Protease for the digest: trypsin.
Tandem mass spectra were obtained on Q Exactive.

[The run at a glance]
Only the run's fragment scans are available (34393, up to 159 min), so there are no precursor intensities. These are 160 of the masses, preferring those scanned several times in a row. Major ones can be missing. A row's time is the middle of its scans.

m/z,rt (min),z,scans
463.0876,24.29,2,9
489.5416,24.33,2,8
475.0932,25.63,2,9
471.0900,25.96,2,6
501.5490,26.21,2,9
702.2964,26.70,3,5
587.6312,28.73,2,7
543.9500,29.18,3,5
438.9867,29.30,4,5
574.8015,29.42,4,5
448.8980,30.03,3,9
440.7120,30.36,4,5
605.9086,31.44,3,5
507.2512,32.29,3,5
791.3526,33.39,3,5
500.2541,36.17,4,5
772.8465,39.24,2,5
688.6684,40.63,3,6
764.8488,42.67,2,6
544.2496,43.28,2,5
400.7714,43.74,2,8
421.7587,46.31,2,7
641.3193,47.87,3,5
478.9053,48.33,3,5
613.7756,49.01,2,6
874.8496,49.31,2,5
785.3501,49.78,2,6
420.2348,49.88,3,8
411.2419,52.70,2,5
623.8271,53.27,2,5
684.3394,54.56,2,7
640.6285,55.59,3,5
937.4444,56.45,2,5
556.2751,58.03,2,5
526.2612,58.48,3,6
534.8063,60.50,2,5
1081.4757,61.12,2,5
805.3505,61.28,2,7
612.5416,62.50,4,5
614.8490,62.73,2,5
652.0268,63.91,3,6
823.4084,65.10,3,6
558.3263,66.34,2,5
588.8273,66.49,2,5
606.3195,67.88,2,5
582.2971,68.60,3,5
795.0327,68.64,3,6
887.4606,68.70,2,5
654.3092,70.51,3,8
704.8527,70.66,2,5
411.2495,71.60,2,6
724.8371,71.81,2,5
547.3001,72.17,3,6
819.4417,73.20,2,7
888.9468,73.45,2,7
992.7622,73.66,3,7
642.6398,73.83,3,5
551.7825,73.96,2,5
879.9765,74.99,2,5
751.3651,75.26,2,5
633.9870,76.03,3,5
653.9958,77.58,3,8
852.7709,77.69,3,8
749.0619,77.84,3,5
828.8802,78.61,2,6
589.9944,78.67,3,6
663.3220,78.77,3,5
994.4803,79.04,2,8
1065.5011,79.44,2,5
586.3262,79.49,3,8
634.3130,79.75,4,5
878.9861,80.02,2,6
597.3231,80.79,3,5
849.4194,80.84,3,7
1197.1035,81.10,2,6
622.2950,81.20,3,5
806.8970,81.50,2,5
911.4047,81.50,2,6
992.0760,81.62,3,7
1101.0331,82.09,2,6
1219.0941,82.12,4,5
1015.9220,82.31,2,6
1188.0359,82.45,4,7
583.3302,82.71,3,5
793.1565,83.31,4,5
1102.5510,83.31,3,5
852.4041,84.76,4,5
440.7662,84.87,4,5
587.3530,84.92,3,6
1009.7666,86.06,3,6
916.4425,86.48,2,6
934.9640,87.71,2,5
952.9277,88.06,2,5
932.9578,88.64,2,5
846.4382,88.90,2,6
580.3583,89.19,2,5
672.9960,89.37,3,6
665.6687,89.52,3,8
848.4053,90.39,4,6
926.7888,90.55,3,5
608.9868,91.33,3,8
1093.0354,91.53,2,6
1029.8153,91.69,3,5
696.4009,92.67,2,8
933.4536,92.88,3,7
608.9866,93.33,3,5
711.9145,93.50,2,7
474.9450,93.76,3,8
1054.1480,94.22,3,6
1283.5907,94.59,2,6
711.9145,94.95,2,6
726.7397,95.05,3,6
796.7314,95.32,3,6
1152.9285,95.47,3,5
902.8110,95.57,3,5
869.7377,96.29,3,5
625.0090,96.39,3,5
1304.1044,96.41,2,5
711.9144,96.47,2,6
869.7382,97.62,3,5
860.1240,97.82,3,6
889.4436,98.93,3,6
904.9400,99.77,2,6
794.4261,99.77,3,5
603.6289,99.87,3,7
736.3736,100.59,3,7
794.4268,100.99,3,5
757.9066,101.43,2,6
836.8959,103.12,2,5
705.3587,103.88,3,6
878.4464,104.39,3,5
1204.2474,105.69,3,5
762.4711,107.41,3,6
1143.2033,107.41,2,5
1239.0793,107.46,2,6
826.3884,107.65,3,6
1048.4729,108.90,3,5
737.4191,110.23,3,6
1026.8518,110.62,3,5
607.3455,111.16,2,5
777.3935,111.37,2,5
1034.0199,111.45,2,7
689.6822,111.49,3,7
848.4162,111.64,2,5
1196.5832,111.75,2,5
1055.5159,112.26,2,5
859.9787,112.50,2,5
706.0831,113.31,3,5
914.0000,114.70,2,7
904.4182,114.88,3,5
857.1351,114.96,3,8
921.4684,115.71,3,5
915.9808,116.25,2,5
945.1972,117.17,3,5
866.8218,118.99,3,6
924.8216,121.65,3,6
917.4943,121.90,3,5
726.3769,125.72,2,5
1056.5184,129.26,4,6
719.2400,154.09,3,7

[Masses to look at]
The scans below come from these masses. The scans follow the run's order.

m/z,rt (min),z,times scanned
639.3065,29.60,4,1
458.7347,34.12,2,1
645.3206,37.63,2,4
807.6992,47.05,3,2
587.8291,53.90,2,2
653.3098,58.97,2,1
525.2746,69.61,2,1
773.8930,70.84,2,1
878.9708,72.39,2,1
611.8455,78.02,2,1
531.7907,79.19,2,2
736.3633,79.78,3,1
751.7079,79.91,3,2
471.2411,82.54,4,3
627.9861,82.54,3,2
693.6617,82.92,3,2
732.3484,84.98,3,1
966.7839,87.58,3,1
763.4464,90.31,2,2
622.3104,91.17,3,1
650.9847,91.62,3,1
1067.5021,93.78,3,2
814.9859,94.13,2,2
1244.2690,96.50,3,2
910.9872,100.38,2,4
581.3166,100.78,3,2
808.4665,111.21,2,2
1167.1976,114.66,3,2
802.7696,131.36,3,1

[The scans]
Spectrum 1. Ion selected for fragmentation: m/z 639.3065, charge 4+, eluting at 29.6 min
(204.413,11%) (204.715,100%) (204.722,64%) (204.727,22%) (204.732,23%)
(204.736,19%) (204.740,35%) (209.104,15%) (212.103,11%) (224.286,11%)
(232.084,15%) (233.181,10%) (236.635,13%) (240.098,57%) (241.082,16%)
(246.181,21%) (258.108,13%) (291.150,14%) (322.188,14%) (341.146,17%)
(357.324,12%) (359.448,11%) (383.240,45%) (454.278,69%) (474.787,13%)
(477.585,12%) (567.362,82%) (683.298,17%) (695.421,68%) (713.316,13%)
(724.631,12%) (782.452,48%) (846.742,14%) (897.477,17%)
Call: EQGKEEEKPQDGQSSDSGALAHVK, 90%
Annotated peaks: 209.104 -> int(AH); 240.098 -> b2-H2O; 241.082 -> b2-NH3; 246.181 -> y2; 258.108 -> b2; 322.188 -> int(LAH); 341.146 -> int(PQD); 383.240 -> y3; 454.278 -> y4; 567.362 -> y5; 683.298 -> b6-H2O; 695.421 -> y7; 782.452 -> y8; 897.477 -> y9

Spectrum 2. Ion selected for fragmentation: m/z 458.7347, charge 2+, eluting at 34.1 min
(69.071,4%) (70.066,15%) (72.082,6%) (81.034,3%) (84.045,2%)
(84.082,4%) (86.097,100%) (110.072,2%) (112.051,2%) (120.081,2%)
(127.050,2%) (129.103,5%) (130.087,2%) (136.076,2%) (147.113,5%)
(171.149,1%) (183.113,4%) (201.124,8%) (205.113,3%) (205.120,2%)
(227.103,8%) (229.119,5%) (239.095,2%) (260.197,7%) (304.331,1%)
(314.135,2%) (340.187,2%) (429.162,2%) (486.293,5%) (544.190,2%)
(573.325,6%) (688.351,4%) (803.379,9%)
Call: IDDSPEIK, 99%
Annotated peaks: 70.066 -> immonium P; 84.045 -> immonium E-H2O; 84.082 -> immonium K-NH3; 86.097 -> immonium L/I; 129.103 -> y1-H2O; 130.087 -> y1-NH3; 147.113 -> y1; 201.124 -> a2; 227.103 -> int(PE); 229.119 -> b2; 260.197 -> y2; 314.135 -> int(SPE); 340.187 -> int(PEI); 429.162 -> int(DSPE); 486.293 -> y4; 573.325 -> y5; 688.351 -> y6; 803.379 -> y7

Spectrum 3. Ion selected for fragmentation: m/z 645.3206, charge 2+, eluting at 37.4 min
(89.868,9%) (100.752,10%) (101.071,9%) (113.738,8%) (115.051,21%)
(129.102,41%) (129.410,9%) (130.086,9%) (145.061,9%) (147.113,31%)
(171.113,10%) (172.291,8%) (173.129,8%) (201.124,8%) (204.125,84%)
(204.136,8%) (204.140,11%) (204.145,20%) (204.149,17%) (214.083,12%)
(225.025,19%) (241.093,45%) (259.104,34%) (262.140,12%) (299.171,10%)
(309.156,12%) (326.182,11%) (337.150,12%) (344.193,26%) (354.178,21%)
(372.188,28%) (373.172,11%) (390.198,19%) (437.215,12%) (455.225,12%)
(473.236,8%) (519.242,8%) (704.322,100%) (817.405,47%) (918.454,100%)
Call: GGGSLTLGQEQDK, 99%
Annotated peaks: 101.071 -> immonium Q; 115.051 -> b2; 129.102 -> y1-H2O; 130.086 -> y1-NH3; 145.061 -> int(GS); 147.113 -> y1; 171.113 -> int(LG); 173.129 -> int(SL-CO); 201.124 -> int(SL); 241.093 -> b4-H2O; 259.104 -> b4; 262.140 -> y2; 299.171 -> int(LGQ); 344.193 -> a5; 354.178 -> b5-H2O; 372.188 -> b5; 373.172 -> y3-NH3; 390.198 -> y3; 455.225 -> b6-H2O; 473.236 -> b6; 519.242 -> y4; 704.322 -> y6; 817.405 -> y7; 918.454 -> y8

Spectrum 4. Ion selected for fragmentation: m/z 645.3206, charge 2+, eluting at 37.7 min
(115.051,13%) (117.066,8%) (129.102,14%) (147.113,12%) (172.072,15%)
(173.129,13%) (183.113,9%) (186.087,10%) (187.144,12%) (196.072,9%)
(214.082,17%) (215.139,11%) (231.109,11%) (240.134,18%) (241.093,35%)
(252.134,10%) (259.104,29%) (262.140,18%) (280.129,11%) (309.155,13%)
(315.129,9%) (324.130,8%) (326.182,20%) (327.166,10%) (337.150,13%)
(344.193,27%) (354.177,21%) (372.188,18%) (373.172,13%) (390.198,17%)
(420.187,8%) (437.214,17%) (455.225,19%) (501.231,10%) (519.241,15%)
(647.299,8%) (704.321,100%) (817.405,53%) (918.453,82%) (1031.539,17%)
The same precursor as scan 3 and at about the same time. Shared peaks include that scan's b5, y1, y2, y3, y4, y6, y7 and y8.
Call: GGGSLTLGQEQDK, 99%
Annotated peaks: 115.051 -> b2; 129.102 -> y1-H2O; 147.113 -> y1; 172.072 -> b3; 186.087 -> int(GQ); 187.144 -> int(LT-CO); 215.139 -> int(LT); 231.109 -> a4; 241.093 -> b4-H2O; 259.104 -> b4; 262.140 -> y2; 315.129 -> int(GQE); 344.193 -> a5; 354.177 -> b5-H2O; 372.188 -> b5; 373.172 -> y3-NH3; 390.198 -> y3; 455.225 -> b6-H2O; 501.231 -> y4-H2O; 519.241 -> y4; 647.299 -> y5; 704.321 -> y6; 817.405 -> y7; 918.453 -> y8; 1031.539 -> y9

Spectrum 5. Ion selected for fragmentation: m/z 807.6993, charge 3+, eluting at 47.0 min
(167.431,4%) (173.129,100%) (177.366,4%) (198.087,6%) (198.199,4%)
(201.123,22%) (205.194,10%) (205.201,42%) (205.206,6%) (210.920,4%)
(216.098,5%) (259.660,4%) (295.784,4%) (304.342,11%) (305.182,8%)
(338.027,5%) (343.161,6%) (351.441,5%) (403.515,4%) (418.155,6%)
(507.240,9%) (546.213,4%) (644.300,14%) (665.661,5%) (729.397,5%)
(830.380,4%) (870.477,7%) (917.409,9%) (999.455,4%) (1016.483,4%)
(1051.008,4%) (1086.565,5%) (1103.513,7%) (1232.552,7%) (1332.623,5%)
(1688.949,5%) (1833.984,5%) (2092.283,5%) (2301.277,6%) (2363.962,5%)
Call: TVQSSDQSQEVESVSWHSDGTK, 90%
Annotated peaks: 173.129 -> a2; 198.087 -> int(QS-H2O); 201.123 -> b2; 216.098 -> int(QS); 305.182 -> y3; 418.155 -> int(QSSD); 507.240 -> y5; 644.300 -> y6; 830.380 -> y7; 917.409 -> y8; 999.455 -> y9-NH3; 1016.483 -> y9; 1103.513 -> y10; 1232.552 -> y11

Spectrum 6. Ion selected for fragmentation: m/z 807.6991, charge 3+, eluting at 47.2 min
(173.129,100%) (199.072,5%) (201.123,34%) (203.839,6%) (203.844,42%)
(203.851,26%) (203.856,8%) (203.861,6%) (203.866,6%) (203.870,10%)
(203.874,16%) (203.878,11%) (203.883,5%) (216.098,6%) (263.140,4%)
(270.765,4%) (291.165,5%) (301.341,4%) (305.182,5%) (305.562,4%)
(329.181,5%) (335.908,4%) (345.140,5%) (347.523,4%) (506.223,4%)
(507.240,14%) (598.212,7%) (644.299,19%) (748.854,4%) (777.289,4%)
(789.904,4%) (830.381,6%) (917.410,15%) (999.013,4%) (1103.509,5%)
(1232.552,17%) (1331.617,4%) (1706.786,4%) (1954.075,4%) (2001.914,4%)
Same precursor as scan 5 and at about the same time. Recurring here: scan 5's b2, y3, y5, y6, y7, y8, y10 and y11.
Call: TVQSSDQSQEVESVSWHSDGTK, 99%
Annotated peaks: 173.129 -> a2; 201.123 -> b2; 216.098 -> int(QS); 305.182 -> y3; 329.181 -> b3; 345.140 -> int(SQE); 507.240 -> y5; 644.299 -> y6; 830.381 -> y7; 917.410 -> y8; 1103.509 -> y10; 1232.552 -> y11; 1331.617 -> y12

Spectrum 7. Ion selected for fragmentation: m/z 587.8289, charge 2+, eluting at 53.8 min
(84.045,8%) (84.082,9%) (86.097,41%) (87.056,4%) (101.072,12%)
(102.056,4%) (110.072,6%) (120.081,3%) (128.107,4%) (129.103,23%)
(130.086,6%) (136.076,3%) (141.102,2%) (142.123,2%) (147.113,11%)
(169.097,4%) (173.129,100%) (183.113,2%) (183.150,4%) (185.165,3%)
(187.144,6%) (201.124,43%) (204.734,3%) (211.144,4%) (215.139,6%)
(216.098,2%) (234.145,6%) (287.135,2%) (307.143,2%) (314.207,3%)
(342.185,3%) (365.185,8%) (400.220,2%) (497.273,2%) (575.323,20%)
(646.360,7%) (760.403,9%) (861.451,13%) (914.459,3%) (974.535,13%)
Call: TVLTNAPIMSK, 99%
Annotated peaks: 84.082 -> immonium K-NH3; 86.097 -> immonium L/I; 87.056 -> immonium N; 129.103 -> y1-H2O; 130.086 -> y1-NH3; 141.102 -> int(AP-CO); 147.113 -> y1; 169.097 -> int(AP); 173.129 -> a2; 183.113 -> b2-H2O; 183.150 -> int(PI-CO); 187.144 -> int(LT-CO); 201.124 -> b2; 211.144 -> int(PI); 215.139 -> int(LT); 216.098 -> int(TN); 234.145 -> y2; 287.135 -> int(TNA); 314.207 -> b3; 342.185 -> int(PIM); 365.185 -> y3; 400.220 -> int(LTNA); 575.323 -> y5; 646.360 -> y6; 760.403 -> y7; 861.451 -> y8; 974.535 -> y9

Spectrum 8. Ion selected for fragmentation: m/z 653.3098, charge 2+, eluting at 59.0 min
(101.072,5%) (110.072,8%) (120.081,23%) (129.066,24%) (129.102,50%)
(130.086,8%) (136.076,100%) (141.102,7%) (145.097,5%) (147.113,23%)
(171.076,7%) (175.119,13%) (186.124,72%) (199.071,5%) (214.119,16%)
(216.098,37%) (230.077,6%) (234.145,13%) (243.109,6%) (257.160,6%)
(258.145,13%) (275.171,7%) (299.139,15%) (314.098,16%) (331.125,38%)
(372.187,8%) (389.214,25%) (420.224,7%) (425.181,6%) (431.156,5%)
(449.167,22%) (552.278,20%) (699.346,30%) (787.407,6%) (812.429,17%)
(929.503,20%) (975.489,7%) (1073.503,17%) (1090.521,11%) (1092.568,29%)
Call: TNDYLFYNQK, 99%
Annotated peaks: 101.072 -> immonium Q; 120.081 -> immonium F; 129.102 -> y1-H2O; 130.086 -> y1-NH3; 136.076 -> immonium Y; 147.113 -> y1; 199.071 -> b2-NH3; 216.098 -> b2; 230.077 -> int(ND); 243.109 -> int(NQ); 257.160 -> y2-H2O; 258.145 -> y2-NH3; 275.171 -> y2; 314.098 -> b3-NH3; 331.125 -> b3; 372.187 -> y3-NH3; 389.214 -> y3; 425.181 -> int(FYN); 552.278 -> y4; 699.346 -> y5; 812.429 -> y6; 975.489 -> y7; 1073.503 -> y8-NH3; 1090.521 -> y8

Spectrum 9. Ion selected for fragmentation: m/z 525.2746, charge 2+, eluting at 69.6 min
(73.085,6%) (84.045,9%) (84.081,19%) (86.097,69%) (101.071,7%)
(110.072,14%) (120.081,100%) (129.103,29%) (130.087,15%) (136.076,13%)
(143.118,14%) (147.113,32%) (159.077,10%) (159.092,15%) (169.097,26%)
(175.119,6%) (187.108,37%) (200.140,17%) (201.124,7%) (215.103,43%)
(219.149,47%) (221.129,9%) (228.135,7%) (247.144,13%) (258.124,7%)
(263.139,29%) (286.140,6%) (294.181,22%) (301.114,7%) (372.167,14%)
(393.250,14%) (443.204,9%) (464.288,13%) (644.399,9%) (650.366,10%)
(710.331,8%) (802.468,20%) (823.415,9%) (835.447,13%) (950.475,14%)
Call: VDANWAVFK, 99%
Annotated peaks: 84.081 -> immonium K-NH3; 120.081 -> immonium F; 129.103 -> y1-H2O; 130.087 -> y1-NH3; 147.113 -> y1; 159.092 -> immonium W; 187.108 -> a2; 215.103 -> b2; 219.149 -> int(VF-CO); 247.144 -> int(VF); 258.124 -> int(WA); 286.140 -> b3; 294.181 -> y2; 301.114 -> int(DAN); 372.167 -> int(ANW); 393.250 -> y3; 443.204 -> int(ANWA); 464.288 -> y4; 650.366 -> y5; 835.447 -> y7; 950.475 -> y8

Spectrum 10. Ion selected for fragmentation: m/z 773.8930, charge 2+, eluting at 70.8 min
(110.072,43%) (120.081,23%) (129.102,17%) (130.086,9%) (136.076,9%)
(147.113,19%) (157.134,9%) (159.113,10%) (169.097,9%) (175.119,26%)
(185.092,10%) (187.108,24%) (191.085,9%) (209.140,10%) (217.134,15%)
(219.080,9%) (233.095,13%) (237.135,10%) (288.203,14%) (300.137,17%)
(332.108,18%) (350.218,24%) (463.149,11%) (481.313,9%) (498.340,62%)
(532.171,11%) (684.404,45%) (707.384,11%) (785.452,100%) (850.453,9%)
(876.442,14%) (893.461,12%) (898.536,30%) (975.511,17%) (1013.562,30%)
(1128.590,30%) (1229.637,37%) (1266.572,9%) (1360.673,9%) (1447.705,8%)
Call: VSMTDDITGEPLIR, 99%
Annotated peaks: 159.113 -> a2; 169.097 -> b2-H2O; 175.119 -> y1; 187.108 -> b2; 191.085 -> int(SM-CO); 219.080 -> int(SM); 233.095 -> int(MT); 288.203 -> y2; 300.137 -> b3-H2O; 332.108 -> int(TDD); 463.149 -> int(MTDD); 481.313 -> y4-NH3; 498.340 -> y4; 684.404 -> y6; 785.452 -> y7; 898.536 -> y8; 1013.562 -> y9; 1128.590 -> y10; 1229.637 -> y11; 1360.673 -> y12; 1447.705 -> y13

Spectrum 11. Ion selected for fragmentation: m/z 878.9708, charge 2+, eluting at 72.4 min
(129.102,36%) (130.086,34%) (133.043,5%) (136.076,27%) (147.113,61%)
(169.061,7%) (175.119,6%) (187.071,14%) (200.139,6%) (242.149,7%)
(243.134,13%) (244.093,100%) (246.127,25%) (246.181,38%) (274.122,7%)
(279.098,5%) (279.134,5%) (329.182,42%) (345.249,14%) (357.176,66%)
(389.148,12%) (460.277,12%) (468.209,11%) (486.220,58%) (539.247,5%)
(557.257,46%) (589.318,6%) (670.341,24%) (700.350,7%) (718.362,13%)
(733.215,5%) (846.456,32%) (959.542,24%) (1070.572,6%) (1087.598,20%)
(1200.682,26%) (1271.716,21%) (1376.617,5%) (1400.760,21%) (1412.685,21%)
Call: [+42.0106]-SGGIEALQLKEEDVVK, 99%
Annotated peaks: 129.102 -> y1-H2O; 130.086 -> y1-NH3; 147.113 -> y1; 169.061 -> b2-H2O; 187.071 -> b2; 242.149 -> int(LQ); 243.134 -> int(IE); 244.093 -> b3; 246.181 -> y2; 329.182 -> a4; 345.249 -> y3; 357.176 -> b4; 460.277 -> y4; 468.209 -> b5-H2O; 486.220 -> b5; 539.247 -> b6-H2O; 557.257 -> b6; 589.318 -> y5; 670.341 -> b7; 700.350 -> y6-H2O; 718.362 -> y6; 846.456 -> y7; 959.542 -> y8; 1070.572 -> y9-NH3; 1087.598 -> y9; 1200.682 -> y10; 1271.716 -> y11; 1400.760 -> y12; 1412.685 -> b13

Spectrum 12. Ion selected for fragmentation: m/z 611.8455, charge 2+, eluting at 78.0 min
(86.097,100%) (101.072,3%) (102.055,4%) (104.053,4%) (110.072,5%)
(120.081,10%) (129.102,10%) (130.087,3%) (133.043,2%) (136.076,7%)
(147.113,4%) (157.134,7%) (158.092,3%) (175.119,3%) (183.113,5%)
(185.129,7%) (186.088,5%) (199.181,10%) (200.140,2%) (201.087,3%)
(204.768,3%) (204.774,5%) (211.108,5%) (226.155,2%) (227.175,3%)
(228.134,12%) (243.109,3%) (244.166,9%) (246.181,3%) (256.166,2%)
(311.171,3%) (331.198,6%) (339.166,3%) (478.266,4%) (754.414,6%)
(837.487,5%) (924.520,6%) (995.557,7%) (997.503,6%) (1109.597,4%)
Call: INAGLYIFSPK, 99%
Annotated peaks: 86.097 -> immonium L/I; 120.081 -> immonium F; 129.102 -> y1-H2O; 130.087 -> y1-NH3; 136.076 -> immonium Y; 147.113 -> y1; 158.092 -> int(NA-CO); 186.088 -> int(NA); 200.140 -> a2; 211.108 -> b2-NH3; 226.155 -> y2-H2O; 228.134 -> b2; 243.109 -> int(NAG); 244.166 -> y2; 331.198 -> y3; 339.166 -> b4-NH3; 478.266 -> y4; 754.414 -> y6; 924.520 -> y8; 995.557 -> y9; 1109.597 -> y10

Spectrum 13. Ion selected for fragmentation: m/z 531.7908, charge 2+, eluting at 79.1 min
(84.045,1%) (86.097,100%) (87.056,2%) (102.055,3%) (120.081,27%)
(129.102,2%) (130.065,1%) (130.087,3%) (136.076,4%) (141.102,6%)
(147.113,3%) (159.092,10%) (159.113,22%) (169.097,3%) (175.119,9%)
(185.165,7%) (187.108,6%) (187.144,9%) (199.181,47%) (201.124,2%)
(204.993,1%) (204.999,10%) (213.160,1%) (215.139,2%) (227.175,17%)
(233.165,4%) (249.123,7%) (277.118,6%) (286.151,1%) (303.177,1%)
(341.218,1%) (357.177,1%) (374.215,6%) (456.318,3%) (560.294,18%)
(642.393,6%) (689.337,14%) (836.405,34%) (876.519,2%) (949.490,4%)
Call: LLFEWAQR, 99%
Annotated peaks: 84.045 -> immonium E-H2O; 86.097 -> immonium L/I; 102.055 -> immonium E; 120.081 -> immonium F; 159.092 -> immonium W; 175.119 -> y1; 199.181 -> a2; 227.175 -> b2; 249.123 -> int(FE-CO); 277.118 -> int(FE); 286.151 -> y2-NH3; 303.177 -> y2; 374.215 -> y3; 560.294 -> y4; 689.337 -> y5; 836.405 -> y6; 949.490 -> y7

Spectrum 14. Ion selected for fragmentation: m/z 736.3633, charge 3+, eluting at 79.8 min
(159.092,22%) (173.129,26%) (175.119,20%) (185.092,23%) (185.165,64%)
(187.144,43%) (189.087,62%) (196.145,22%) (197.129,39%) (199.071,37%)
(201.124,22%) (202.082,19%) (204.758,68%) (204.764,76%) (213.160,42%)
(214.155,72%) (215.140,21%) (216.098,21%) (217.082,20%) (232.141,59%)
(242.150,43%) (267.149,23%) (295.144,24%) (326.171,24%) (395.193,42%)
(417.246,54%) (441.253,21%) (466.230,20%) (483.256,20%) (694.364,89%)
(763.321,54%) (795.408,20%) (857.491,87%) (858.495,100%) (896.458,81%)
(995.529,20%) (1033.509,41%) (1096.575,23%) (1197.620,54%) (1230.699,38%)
Call: DTNGSQFFITTVTTPHLDGR, 90%
Annotated peaks: 175.119 -> y1; 189.087 -> a2; 199.071 -> b2-H2O; 217.082 -> b2; 232.141 -> y2; 694.364 -> y6; 795.408 -> y7; 896.458 -> y8; 995.529 -> y9; 1096.575 -> y10; 1197.620 -> y11

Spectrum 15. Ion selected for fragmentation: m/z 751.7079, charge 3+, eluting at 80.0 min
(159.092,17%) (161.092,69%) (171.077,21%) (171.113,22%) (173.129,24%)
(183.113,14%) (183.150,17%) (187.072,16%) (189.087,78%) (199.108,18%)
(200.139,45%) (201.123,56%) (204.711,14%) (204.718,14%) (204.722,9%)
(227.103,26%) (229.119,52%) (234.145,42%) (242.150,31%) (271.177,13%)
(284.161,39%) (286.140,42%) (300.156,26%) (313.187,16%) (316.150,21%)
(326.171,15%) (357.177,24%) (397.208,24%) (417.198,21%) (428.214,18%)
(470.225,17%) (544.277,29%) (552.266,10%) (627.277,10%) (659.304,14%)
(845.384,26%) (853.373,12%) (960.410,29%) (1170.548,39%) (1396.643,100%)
Call: TSLDAVAAKPEPIDWDFYSK, 99%
Annotated peaks: 159.092 -> immonium W; 161.092 -> a2; 171.077 -> b2-H2O; 171.113 -> int(AV); 173.129 -> int(SL-CO); 183.113 -> int(SL-H2O); 187.072 -> int(DA); 189.087 -> b2; 199.108 -> y3++; 200.139 -> int(AK); 201.123 -> int(SL); 227.103 -> int(PE); 229.119 -> int(LD); 234.145 -> y2; 242.150 -> int(AVA); 271.177 -> int(AAK); 284.161 -> b3-H2O; 286.140 -> int(DAV); 300.156 -> int(LDA); 313.187 -> int(AVAA); 316.150 -> int(SLD); 326.171 -> int(PID); 357.177 -> int(DAVA); 397.208 -> y3; 417.198 -> b4; 470.225 -> b5-H2O; 544.277 -> y4; 552.266 -> int(PEPID); 627.277 -> int(PIDWD); 659.304 -> y5; 845.384 -> y6; 960.410 -> y7; 1170.548 -> y9; 1396.643 -> y11

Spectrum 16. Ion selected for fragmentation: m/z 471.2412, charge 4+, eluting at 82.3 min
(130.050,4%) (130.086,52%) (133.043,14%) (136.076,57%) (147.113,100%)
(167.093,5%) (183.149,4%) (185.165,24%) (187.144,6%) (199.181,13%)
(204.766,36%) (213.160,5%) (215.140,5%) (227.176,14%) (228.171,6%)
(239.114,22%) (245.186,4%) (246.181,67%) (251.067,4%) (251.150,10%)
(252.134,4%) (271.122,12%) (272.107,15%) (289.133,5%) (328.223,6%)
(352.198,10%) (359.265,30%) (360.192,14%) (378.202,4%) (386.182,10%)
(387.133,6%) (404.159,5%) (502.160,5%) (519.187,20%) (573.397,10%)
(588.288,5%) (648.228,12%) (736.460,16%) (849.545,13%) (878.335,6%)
Call: C[+57.0215]KDDEFTHLYTLIVK, 99%
Annotated peaks: 130.086 -> y1-NH3; 133.043 -> a1; 136.076 -> immonium Y; 147.113 -> y1; 185.165 -> int(IV-CO); 187.144 -> int(TL-CO); 199.181 -> int(LI-CO); 213.160 -> int(IV); 215.140 -> int(TL); 227.176 -> int(LI); 228.171 -> y2-H2O; 239.114 -> int(TH); 246.181 -> y2; 251.150 -> int(HL); 271.122 -> b2-H2O; 272.107 -> b2-NH3; 289.133 -> b2; 328.223 -> int(TLI); 352.198 -> int(THL); 359.265 -> y3; 360.192 -> int(LYT-H2O); 378.202 -> int(LYT); 386.182 -> int(FTH); 387.133 -> b3-NH3; 404.159 -> b3; 502.160 -> b4-NH3; 519.187 -> b4; 573.397 -> y5; 648.228 -> b5; 736.460 -> y6; 849.545 -> y7; 878.335 -> b7-H2O

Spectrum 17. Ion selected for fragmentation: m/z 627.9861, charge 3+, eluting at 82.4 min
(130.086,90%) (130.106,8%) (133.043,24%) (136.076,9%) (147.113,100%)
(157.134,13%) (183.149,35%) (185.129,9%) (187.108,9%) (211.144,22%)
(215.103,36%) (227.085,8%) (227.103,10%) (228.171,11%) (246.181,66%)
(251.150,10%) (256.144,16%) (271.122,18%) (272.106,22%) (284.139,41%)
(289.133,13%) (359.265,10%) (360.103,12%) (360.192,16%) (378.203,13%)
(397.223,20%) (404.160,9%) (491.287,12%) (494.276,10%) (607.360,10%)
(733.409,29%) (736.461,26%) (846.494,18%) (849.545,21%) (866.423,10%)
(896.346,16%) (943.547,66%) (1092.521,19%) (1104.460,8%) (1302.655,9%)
Same neutral mass as scan 16, in a different charge state and at about the same time. Shared peaks include that scan's b2, b3, y1, y2, y3, y6 and y7.
Call: C[+57.0215]KDDEFTHLYTLIVK, 99%
Annotated peaks: 130.086 -> y1-NH3; 133.043 -> a1; 136.076 -> immonium Y; 147.113 -> y1; 228.171 -> y2-H2O; 246.181 -> y2; 251.150 -> int(HL); 271.122 -> b2-H2O; 272.106 -> b2-NH3; 289.133 -> b2; 359.265 -> y3; 360.103 -> int(DDE); 360.192 -> int(LYT-H2O); 378.203 -> int(LYT); 404.160 -> b3; 491.287 -> int(LYTL); 736.461 -> y6; 849.545 -> y7; 896.346 -> b7

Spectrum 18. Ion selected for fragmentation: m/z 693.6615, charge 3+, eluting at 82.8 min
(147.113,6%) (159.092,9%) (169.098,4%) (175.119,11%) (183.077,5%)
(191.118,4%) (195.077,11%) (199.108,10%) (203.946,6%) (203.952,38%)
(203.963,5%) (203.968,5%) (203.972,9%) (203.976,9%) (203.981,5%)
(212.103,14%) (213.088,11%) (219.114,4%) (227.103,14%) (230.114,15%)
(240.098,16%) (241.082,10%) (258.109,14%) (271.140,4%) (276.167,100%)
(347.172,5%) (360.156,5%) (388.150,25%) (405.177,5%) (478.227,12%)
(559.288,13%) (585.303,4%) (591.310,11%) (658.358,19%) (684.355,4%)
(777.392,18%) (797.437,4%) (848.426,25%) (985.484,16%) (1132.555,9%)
Call: QEFAQAANSFHAWLSDTR, 99%
Annotated peaks: 159.092 -> immonium W; 175.119 -> y1; 191.118 -> int(FA-CO); 219.114 -> int(FA); 230.114 -> a2; 240.098 -> b2-H2O; 241.082 -> b2-NH3; 258.109 -> b2; 271.140 -> int(AQA); 276.167 -> y2; 347.172 -> int(FAQ); 388.150 -> b3-NH3; 405.177 -> b3; 478.227 -> y4; 591.310 -> y5; 777.392 -> y6; 848.426 -> y7; 985.484 -> y8; 1132.555 -> y9

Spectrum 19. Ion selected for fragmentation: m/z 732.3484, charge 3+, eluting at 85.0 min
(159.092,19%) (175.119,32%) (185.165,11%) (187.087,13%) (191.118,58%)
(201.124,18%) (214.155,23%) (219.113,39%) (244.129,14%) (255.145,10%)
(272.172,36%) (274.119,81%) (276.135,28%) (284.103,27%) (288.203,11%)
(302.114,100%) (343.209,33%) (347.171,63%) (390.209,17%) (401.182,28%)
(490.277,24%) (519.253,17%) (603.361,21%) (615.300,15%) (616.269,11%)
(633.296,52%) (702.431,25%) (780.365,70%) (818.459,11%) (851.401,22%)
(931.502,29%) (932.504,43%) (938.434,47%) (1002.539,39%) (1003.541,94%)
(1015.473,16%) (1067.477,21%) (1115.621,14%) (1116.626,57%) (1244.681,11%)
Call: DWVLDKEELESAFNENTR, 99%
Annotated peaks: 159.092 -> immonium W; 175.119 -> y1; 244.129 -> int(DK); 274.119 -> a2; 284.103 -> b2-H2O; 302.114 -> b2; 390.209 -> y3; 401.182 -> b3; 519.253 -> y4; 616.269 -> y5-NH3; 633.296 -> y5; 780.365 -> y6; 851.401 -> y7; 938.434 -> y8; 1015.473 -> b8; 1067.477 -> y9
Apparently also in the isolation window: AFQIANDVLFAPR/2 at m/z 731.40, with 219.113 -> b2; 272.172 -> y2; 343.209 -> y3; 347.171 -> b3; 490.277 -> y4; 603.361 -> y5; 702.431 -> y6; 931.502 -> y8; 1002.539 -> y9; 1115.621 -> y10

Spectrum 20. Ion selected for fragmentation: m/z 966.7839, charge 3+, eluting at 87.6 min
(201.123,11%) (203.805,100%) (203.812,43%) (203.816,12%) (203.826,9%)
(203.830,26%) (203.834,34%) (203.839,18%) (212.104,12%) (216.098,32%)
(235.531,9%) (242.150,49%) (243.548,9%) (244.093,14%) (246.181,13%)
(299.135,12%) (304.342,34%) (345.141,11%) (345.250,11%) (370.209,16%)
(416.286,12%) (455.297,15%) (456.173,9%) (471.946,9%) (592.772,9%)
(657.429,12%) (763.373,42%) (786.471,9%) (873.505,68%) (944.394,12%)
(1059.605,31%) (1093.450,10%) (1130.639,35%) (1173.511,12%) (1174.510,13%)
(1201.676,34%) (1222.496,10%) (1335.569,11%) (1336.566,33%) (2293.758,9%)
Call: SQTATEGGETMETDQMAASVSELQAVVK, 90%
Annotated peaks: 216.098 -> b2; 244.093 -> int(EGG); 246.181 -> y2; 299.135 -> b3-H2O; 345.141 -> int(TDQ); 345.250 -> y3; 416.286 -> y4; 657.429 -> y6; 786.471 -> y7; 873.505 -> y8; 944.394 -> b10-H2O; 1059.605 -> y10; 1093.450 -> b11; 1130.639 -> y11; 1201.676 -> y12; 1222.496 -> b12

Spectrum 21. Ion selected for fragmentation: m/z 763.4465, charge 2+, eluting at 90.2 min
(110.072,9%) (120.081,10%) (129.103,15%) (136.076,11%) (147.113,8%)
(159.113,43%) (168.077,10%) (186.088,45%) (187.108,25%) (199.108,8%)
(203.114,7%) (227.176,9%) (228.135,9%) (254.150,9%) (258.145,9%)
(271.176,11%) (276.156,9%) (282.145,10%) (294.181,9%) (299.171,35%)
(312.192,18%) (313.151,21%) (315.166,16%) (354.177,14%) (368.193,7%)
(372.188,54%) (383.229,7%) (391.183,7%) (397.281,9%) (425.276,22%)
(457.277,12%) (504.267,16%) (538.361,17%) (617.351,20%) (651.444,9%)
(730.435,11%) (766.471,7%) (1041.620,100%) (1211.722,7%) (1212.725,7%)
Call: SVQGIPTLILLDEK, 99%
Annotated peaks: 129.103 -> y1-H2O; 147.113 -> y1; 159.113 -> a2; 186.088 -> int(QG); 187.108 -> b2; 199.108 -> int(PT); 227.176 -> int(LI); 228.135 -> int(VQ); 258.145 -> y2-H2O; 276.156 -> y2; 294.181 -> int(IPT-H2O); 299.171 -> int(QGI); 312.192 -> int(IPT); 315.166 -> b3; 354.177 -> b4-H2O; 372.188 -> b4; 391.183 -> y3; 425.276 -> int(IPTL); 504.267 -> y4; 538.361 -> int(PTLIL); 617.351 -> y5; 651.444 -> int(PTLILL); 730.435 -> y6; 1041.620 -> y9; 1211.722 -> y11; 1212.725 -> y11 iso1

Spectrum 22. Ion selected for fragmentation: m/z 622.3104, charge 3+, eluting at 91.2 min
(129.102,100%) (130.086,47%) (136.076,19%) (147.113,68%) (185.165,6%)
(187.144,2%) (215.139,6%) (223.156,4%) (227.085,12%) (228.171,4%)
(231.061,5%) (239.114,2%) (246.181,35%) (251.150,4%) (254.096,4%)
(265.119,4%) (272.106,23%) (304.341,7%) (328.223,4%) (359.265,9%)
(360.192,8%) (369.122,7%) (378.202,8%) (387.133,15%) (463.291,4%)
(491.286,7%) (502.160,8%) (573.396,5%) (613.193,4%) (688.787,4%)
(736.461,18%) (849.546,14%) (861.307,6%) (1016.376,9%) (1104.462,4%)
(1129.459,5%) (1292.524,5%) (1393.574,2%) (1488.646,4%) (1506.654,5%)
Compared with scan 16, this peptide measures about 17.03 Da lighter. Recurring here: that scan's y1, y2, y3, y5, y6 and y7. Moved by the same mass: that scan's b2 to 272.106, b3 to 387.133, b4 to 502.160.
Call: C[+39.9949]KDDEFTHLYTLIVK, 75%
Annotated peaks: 129.102 -> y1-H2O; 130.086 -> y1-NH3; 136.076 -> immonium Y; 147.113 -> y1; 187.144 -> int(TL-CO); 215.139 -> int(TL); 223.156 -> int(HL-CO); 228.171 -> y2-H2O; 231.061 -> int(DD); 239.114 -> int(TH); 246.181 -> y2; 251.150 -> int(HL); 254.096 -> b2-H2O; 265.119 -> int(YT); 272.106 -> b2; 328.223 -> int(TLI); 359.265 -> y3; 360.192 -> int(LYT-H2O); 369.122 -> b3-H2O; 378.202 -> int(LYT); 387.133 -> b3; 491.286 -> int(LYTL); 502.160 -> b4; 573.396 -> y5; 613.193 -> b5-H2O; 736.461 -> y6; 849.546 -> y7; 861.307 -> b7-H2O; 1016.376 -> b8; 1129.459 -> b9; 1292.524 -> b10; 1393.574 -> b11; 1488.646 -> b12-H2O; 1506.654 -> b12

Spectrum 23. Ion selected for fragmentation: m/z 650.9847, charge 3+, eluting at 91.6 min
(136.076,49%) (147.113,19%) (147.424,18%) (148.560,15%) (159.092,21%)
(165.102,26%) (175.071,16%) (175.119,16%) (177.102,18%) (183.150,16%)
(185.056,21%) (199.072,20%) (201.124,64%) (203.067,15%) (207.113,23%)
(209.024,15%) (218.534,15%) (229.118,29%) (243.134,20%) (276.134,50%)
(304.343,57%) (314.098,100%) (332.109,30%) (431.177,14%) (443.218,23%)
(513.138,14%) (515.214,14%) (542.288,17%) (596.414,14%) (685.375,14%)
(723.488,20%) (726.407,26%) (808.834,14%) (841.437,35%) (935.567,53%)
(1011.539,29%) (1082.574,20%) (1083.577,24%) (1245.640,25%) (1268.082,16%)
Call: DSEVFQYAGIDALVHMR, 99%
Annotated peaks: 136.076 -> immonium Y; 175.071 -> a2; 175.119 -> y1; 185.056 -> b2-H2O; 201.124 -> int(EV-CO); 203.067 -> b2; 229.118 -> int(EV); 276.134 -> int(FQ); 314.098 -> b3-H2O; 332.109 -> b3; 431.177 -> b4; 443.218 -> y3; 542.288 -> y4; 726.407 -> y6; 841.437 -> y7; 1011.539 -> y9; 1082.574 -> y10; 1083.577 -> y10 iso1; 1245.640 -> y11

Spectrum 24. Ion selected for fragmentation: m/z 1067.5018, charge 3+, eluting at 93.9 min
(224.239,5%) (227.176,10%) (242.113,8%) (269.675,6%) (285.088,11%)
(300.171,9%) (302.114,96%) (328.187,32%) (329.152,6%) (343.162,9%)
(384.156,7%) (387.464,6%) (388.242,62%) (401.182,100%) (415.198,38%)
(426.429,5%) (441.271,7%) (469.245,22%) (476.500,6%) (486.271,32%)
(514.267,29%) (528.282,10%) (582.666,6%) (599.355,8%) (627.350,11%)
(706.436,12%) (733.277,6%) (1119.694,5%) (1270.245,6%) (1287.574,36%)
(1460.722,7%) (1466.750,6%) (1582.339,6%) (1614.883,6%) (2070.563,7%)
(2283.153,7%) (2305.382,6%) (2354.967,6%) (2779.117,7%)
Call: WDVLLPTGSGTFEGYVGWGQSC[+57.0215]AASADGRR, 60%
Annotated peaks: 227.176 -> int(LL); 302.114 -> b2; 328.187 -> int(DVL); 343.162 -> int(PTGS); 388.242 -> y3; 401.182 -> b3; 441.271 -> int(DVLL); 486.271 -> a4; 514.267 -> b4; 599.355 -> a5; 627.350 -> b5; 1287.574 -> y25++

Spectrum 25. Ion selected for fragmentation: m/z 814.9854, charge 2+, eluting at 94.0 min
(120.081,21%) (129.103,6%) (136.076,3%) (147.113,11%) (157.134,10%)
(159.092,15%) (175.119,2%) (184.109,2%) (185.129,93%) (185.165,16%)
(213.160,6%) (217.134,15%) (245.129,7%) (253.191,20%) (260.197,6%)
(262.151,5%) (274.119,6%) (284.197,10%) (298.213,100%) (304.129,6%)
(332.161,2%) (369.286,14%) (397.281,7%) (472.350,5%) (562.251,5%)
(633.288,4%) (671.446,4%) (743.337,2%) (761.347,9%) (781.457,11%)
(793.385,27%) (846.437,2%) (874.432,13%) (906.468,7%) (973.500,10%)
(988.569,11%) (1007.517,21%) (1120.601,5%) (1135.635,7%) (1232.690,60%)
Call: IALVPFSTEAQIVLK, 99%
Annotated peaks: 120.081 -> immonium F; 129.103 -> y1-H2O; 147.113 -> y1; 157.134 -> a2; 185.129 -> b2; 185.165 -> int(LV-CO); 213.160 -> int(LV); 217.134 -> int(PF-CO); 245.129 -> int(PF); 260.197 -> y2; 284.197 -> int(ALV); 298.213 -> b3; 332.161 -> int(PFS); 369.286 -> a4; 397.281 -> b4; 472.350 -> y4; 562.251 -> int(PFSTE); 633.288 -> int(PFSTEA); 671.446 -> y6; 988.569 -> y9; 1135.635 -> y10; 1232.690 -> y11

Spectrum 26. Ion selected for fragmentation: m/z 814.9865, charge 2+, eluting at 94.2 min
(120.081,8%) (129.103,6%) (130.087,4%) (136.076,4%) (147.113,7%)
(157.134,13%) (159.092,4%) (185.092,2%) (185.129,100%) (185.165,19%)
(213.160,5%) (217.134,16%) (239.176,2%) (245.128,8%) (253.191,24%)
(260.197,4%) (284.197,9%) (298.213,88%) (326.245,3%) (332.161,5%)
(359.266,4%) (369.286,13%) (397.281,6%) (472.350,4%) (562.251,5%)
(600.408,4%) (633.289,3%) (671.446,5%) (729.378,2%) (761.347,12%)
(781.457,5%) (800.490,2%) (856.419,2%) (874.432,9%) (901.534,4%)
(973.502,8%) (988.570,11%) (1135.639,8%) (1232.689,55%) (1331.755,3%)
The same precursor as scan 25 and at about the same time. The peaks in common include scan 25's b4, y1, y2, y4, y6, y9, y10 and y11.
Call: IALVPFSTEAQIVLK, 99%
Annotated peaks: 120.081 -> immonium F; 129.103 -> y1-H2O; 130.087 -> y1-NH3; 147.113 -> y1; 157.134 -> a2; 185.129 -> b2; 185.165 -> int(LV-CO); 213.160 -> int(LV); 217.134 -> int(PF-CO); 245.128 -> int(PF); 260.197 -> y2; 284.197 -> int(ALV); 298.213 -> b3; 326.245 -> int(IVL); 332.161 -> int(PFS); 359.266 -> y3; 369.286 -> a4; 397.281 -> b4; 472.350 -> y4; 562.251 -> int(PFSTE); 600.408 -> y5; 633.289 -> int(PFSTEA); 671.446 -> y6; 800.490 -> y7; 901.534 -> y8; 988.570 -> y9; 1135.639 -> y10; 1232.689 -> y11; 1331.755 -> y12

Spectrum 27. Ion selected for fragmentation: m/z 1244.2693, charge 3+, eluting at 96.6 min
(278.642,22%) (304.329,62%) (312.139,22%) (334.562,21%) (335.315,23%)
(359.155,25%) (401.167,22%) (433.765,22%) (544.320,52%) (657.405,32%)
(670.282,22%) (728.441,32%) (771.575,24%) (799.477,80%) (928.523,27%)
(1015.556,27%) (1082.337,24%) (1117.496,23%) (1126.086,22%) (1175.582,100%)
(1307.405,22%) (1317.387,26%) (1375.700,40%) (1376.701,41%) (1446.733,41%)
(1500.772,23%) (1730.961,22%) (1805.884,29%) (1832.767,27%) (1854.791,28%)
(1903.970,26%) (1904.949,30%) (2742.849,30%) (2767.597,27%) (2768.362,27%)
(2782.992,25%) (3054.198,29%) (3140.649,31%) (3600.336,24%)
Call: LGDDVDLEQIAAETHGYVGSDVASLC[+57.0215]SEAALQQIR, 90%
Annotated peaks: 359.155 -> int(VGSD); 401.167 -> b4; 544.320 -> y4; 657.405 -> y5; 728.441 -> y6; 799.477 -> y7; 928.523 -> y8; 1015.556 -> y9; 1175.582 -> y10; 1375.700 -> y12; 1376.701 -> y12 iso1; 1446.733 -> y13; 1903.970 -> y18

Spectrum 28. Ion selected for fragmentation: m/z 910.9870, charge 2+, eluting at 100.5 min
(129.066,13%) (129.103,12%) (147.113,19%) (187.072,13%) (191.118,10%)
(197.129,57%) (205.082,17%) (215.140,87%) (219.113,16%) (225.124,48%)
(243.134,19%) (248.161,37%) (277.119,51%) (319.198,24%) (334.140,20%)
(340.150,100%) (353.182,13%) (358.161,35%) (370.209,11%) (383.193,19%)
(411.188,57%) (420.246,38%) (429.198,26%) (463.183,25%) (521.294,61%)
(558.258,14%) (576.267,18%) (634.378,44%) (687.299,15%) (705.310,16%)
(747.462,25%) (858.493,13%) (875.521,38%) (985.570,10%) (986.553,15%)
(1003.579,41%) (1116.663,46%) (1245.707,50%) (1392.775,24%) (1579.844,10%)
Call: EIDAFELQQILTTATK, 99%
Annotated peaks: 129.103 -> y1-H2O; 147.113 -> y1; 187.072 -> int(DA); 191.118 -> int(AF-CO); 215.140 -> a2; 219.113 -> int(AF); 225.124 -> b2-H2O; 243.134 -> b2; 248.161 -> y2; 277.119 -> int(FE); 319.198 -> y3; 334.140 -> int(DAF); 340.150 -> b3-H2O; 358.161 -> b3; 370.209 -> int(LQQ); 411.188 -> b4-H2O; 420.246 -> y4; 429.198 -> b4; 463.183 -> int(DAFE); 521.294 -> y5; 558.258 -> b5-H2O; 576.267 -> b5; 634.378 -> y6; 687.299 -> b6-H2O; 705.310 -> b6; 747.462 -> y7; 858.493 -> y8-NH3; 875.521 -> y8; 985.570 -> y9-H2O; 986.553 -> y9-NH3; 1003.579 -> y9; 1116.663 -> y10; 1245.707 -> y11; 1392.775 -> y12

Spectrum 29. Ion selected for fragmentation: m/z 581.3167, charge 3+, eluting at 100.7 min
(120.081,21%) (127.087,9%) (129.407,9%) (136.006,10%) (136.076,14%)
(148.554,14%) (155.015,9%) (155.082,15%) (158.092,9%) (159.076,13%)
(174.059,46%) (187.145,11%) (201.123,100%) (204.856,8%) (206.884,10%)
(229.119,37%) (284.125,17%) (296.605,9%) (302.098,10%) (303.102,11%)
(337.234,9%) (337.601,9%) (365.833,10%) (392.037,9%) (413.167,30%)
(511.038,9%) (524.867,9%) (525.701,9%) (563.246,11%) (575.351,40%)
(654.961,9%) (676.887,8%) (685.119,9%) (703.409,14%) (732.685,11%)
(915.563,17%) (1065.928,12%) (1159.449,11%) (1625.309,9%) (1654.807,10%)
Call: DLDSIGPEIVQTLSVR, 90%
Annotated peaks: 158.092 -> y1-NH3; 201.123 -> a2; 229.119 -> b2; 284.125 -> int(GPE); 413.167 -> b4-H2O; 575.351 -> y5; 703.409 -> y6; 915.563 -> y8

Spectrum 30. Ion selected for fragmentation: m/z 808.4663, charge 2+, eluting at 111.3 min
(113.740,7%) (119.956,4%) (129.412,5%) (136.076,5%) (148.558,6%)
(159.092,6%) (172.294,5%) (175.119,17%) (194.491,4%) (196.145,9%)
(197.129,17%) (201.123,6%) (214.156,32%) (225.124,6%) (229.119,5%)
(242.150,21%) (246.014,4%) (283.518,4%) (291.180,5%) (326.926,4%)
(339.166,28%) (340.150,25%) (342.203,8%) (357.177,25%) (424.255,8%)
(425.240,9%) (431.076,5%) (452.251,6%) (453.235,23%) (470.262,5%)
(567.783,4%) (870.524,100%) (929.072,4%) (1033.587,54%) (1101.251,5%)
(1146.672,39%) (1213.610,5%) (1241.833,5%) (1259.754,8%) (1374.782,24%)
Call: QLDILYPMILAVAR, 90%
Annotated peaks: 136.076 -> immonium Y; 175.119 -> y1; 201.123 -> int(LD-CO); 214.156 -> a2; 225.124 -> b2-NH3; 229.119 -> int(LD); 242.150 -> b2; 339.166 -> b3-H2O; 340.150 -> b3-NH3; 342.203 -> int(LDI); 357.177 -> b3; 452.251 -> b4-H2O; 453.235 -> b4-NH3; 470.262 -> b4; 870.524 -> y8; 1033.587 -> y9; 1146.672 -> y10; 1259.754 -> y11; 1374.782 -> y12

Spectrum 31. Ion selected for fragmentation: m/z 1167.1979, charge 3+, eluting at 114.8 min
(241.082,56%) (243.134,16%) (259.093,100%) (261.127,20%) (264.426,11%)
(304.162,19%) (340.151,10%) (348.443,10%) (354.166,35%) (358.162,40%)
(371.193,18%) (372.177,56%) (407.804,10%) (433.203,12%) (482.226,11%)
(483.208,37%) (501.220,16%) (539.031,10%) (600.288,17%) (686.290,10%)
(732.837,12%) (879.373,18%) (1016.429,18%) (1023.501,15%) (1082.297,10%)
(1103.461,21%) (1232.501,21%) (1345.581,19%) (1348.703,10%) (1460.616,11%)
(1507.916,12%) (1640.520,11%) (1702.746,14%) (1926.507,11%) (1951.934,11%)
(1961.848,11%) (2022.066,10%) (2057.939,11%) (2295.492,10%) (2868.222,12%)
Call: EIEEVEAQLQELEQELEDLESHSEETEER, 90%
Annotated peaks: 241.082 -> int(EE-H2O); 243.134 -> b2; 259.093 -> int(EE); 304.162 -> y2; 340.151 -> int(EEV-H2O); 354.166 -> b3-H2O; 358.162 -> int(EEV); 371.193 -> int(LQE); 372.177 -> b3; 433.203 -> y3; 483.208 -> b4-H2O; 501.220 -> b4; 600.288 -> b5; 879.373 -> y7; 1016.429 -> y8; 1023.501 -> b9-H2O; 1103.461 -> y9; 1232.501 -> y10; 1345.581 -> y11; 1460.616 -> y12; 1702.746 -> y14

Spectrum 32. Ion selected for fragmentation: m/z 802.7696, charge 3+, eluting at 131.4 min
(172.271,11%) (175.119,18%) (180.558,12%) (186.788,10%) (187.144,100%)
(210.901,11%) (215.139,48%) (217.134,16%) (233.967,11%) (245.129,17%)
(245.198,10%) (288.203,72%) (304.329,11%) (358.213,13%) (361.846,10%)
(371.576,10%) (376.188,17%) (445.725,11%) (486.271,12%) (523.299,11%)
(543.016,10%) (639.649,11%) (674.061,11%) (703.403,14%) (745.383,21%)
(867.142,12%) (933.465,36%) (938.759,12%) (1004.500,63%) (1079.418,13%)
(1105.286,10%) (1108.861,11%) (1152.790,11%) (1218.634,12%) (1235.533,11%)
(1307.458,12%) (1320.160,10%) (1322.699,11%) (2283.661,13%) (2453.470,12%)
Call: TLFDLIPFLQTIATSNVEDIR, 90%
Annotated peaks: 175.119 -> y1; 187.144 -> a2; 215.139 -> b2; 217.134 -> int(PF-CO); 245.129 -> int(PF); 288.203 -> y2; 358.213 -> int(IPF); 376.188 -> int(LFD); 486.271 -> int(PFLQ); 703.403 -> b6; 745.383 -> y6; 933.465 -> y8; 1004.500 -> y9; 1218.634 -> y11

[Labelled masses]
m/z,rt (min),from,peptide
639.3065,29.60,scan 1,EQGKEEEKPQDGQSSDSGALAHVK
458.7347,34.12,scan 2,IDDSPEIK
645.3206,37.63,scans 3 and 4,GGGSLTLGQEQDK
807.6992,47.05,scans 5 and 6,TVQSSDQSQEVESVSWHSDGTK
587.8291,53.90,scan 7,TVLTNAPIMSK
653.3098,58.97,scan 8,TNDYLFYNQK
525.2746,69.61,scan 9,VDANWAVFK
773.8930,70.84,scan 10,VSMTDDITGEPLIR
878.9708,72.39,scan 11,[+42.0106]-SGGIEALQLKEEDVVK
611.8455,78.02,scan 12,INAGLYIFSPK
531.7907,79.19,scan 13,LLFEWAQR
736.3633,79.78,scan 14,DTNGSQFFITTVTTPHLDGR
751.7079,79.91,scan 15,TSLDAVAAKPEPIDWDFYSK
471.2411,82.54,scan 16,C[+57.0215]KDDEFTHLYTLIVK
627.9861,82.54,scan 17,C[+57.0215]KDDEFTHLYTLIVK
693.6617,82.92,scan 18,QEFAQAANSFHAWLSDTR
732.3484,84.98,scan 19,DWVLDKEELESAFNENTR
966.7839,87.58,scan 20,SQTATEGGETMETDQMAASVSELQAVVK
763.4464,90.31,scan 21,SVQGIPTLILLDEK
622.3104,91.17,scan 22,C[+39.9949]KDDEFTHLYTLIVK (uncertain)
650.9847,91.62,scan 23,DSEVFQYAGIDALVHMR
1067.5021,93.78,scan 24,WDVLLPTGSGTFEGYVGWGQSC[+57.0215]AASADGRR (uncertain)
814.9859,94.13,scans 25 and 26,IALVPFSTEAQIVLK
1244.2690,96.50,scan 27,LGDDVDLEQIAAETHGYVGSDVASLC[+57.0215]SEAALQQIR
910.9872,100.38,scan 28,EIDAFELQQILTTATK
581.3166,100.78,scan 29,DLDSIGPEIVQTLSVR
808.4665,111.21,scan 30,QLDILYPMILAVAR
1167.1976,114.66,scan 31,EIEEVEAQLQELEQELEDLESHSEETEER
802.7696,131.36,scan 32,TLFDLIPFLQTIATSNVEDIR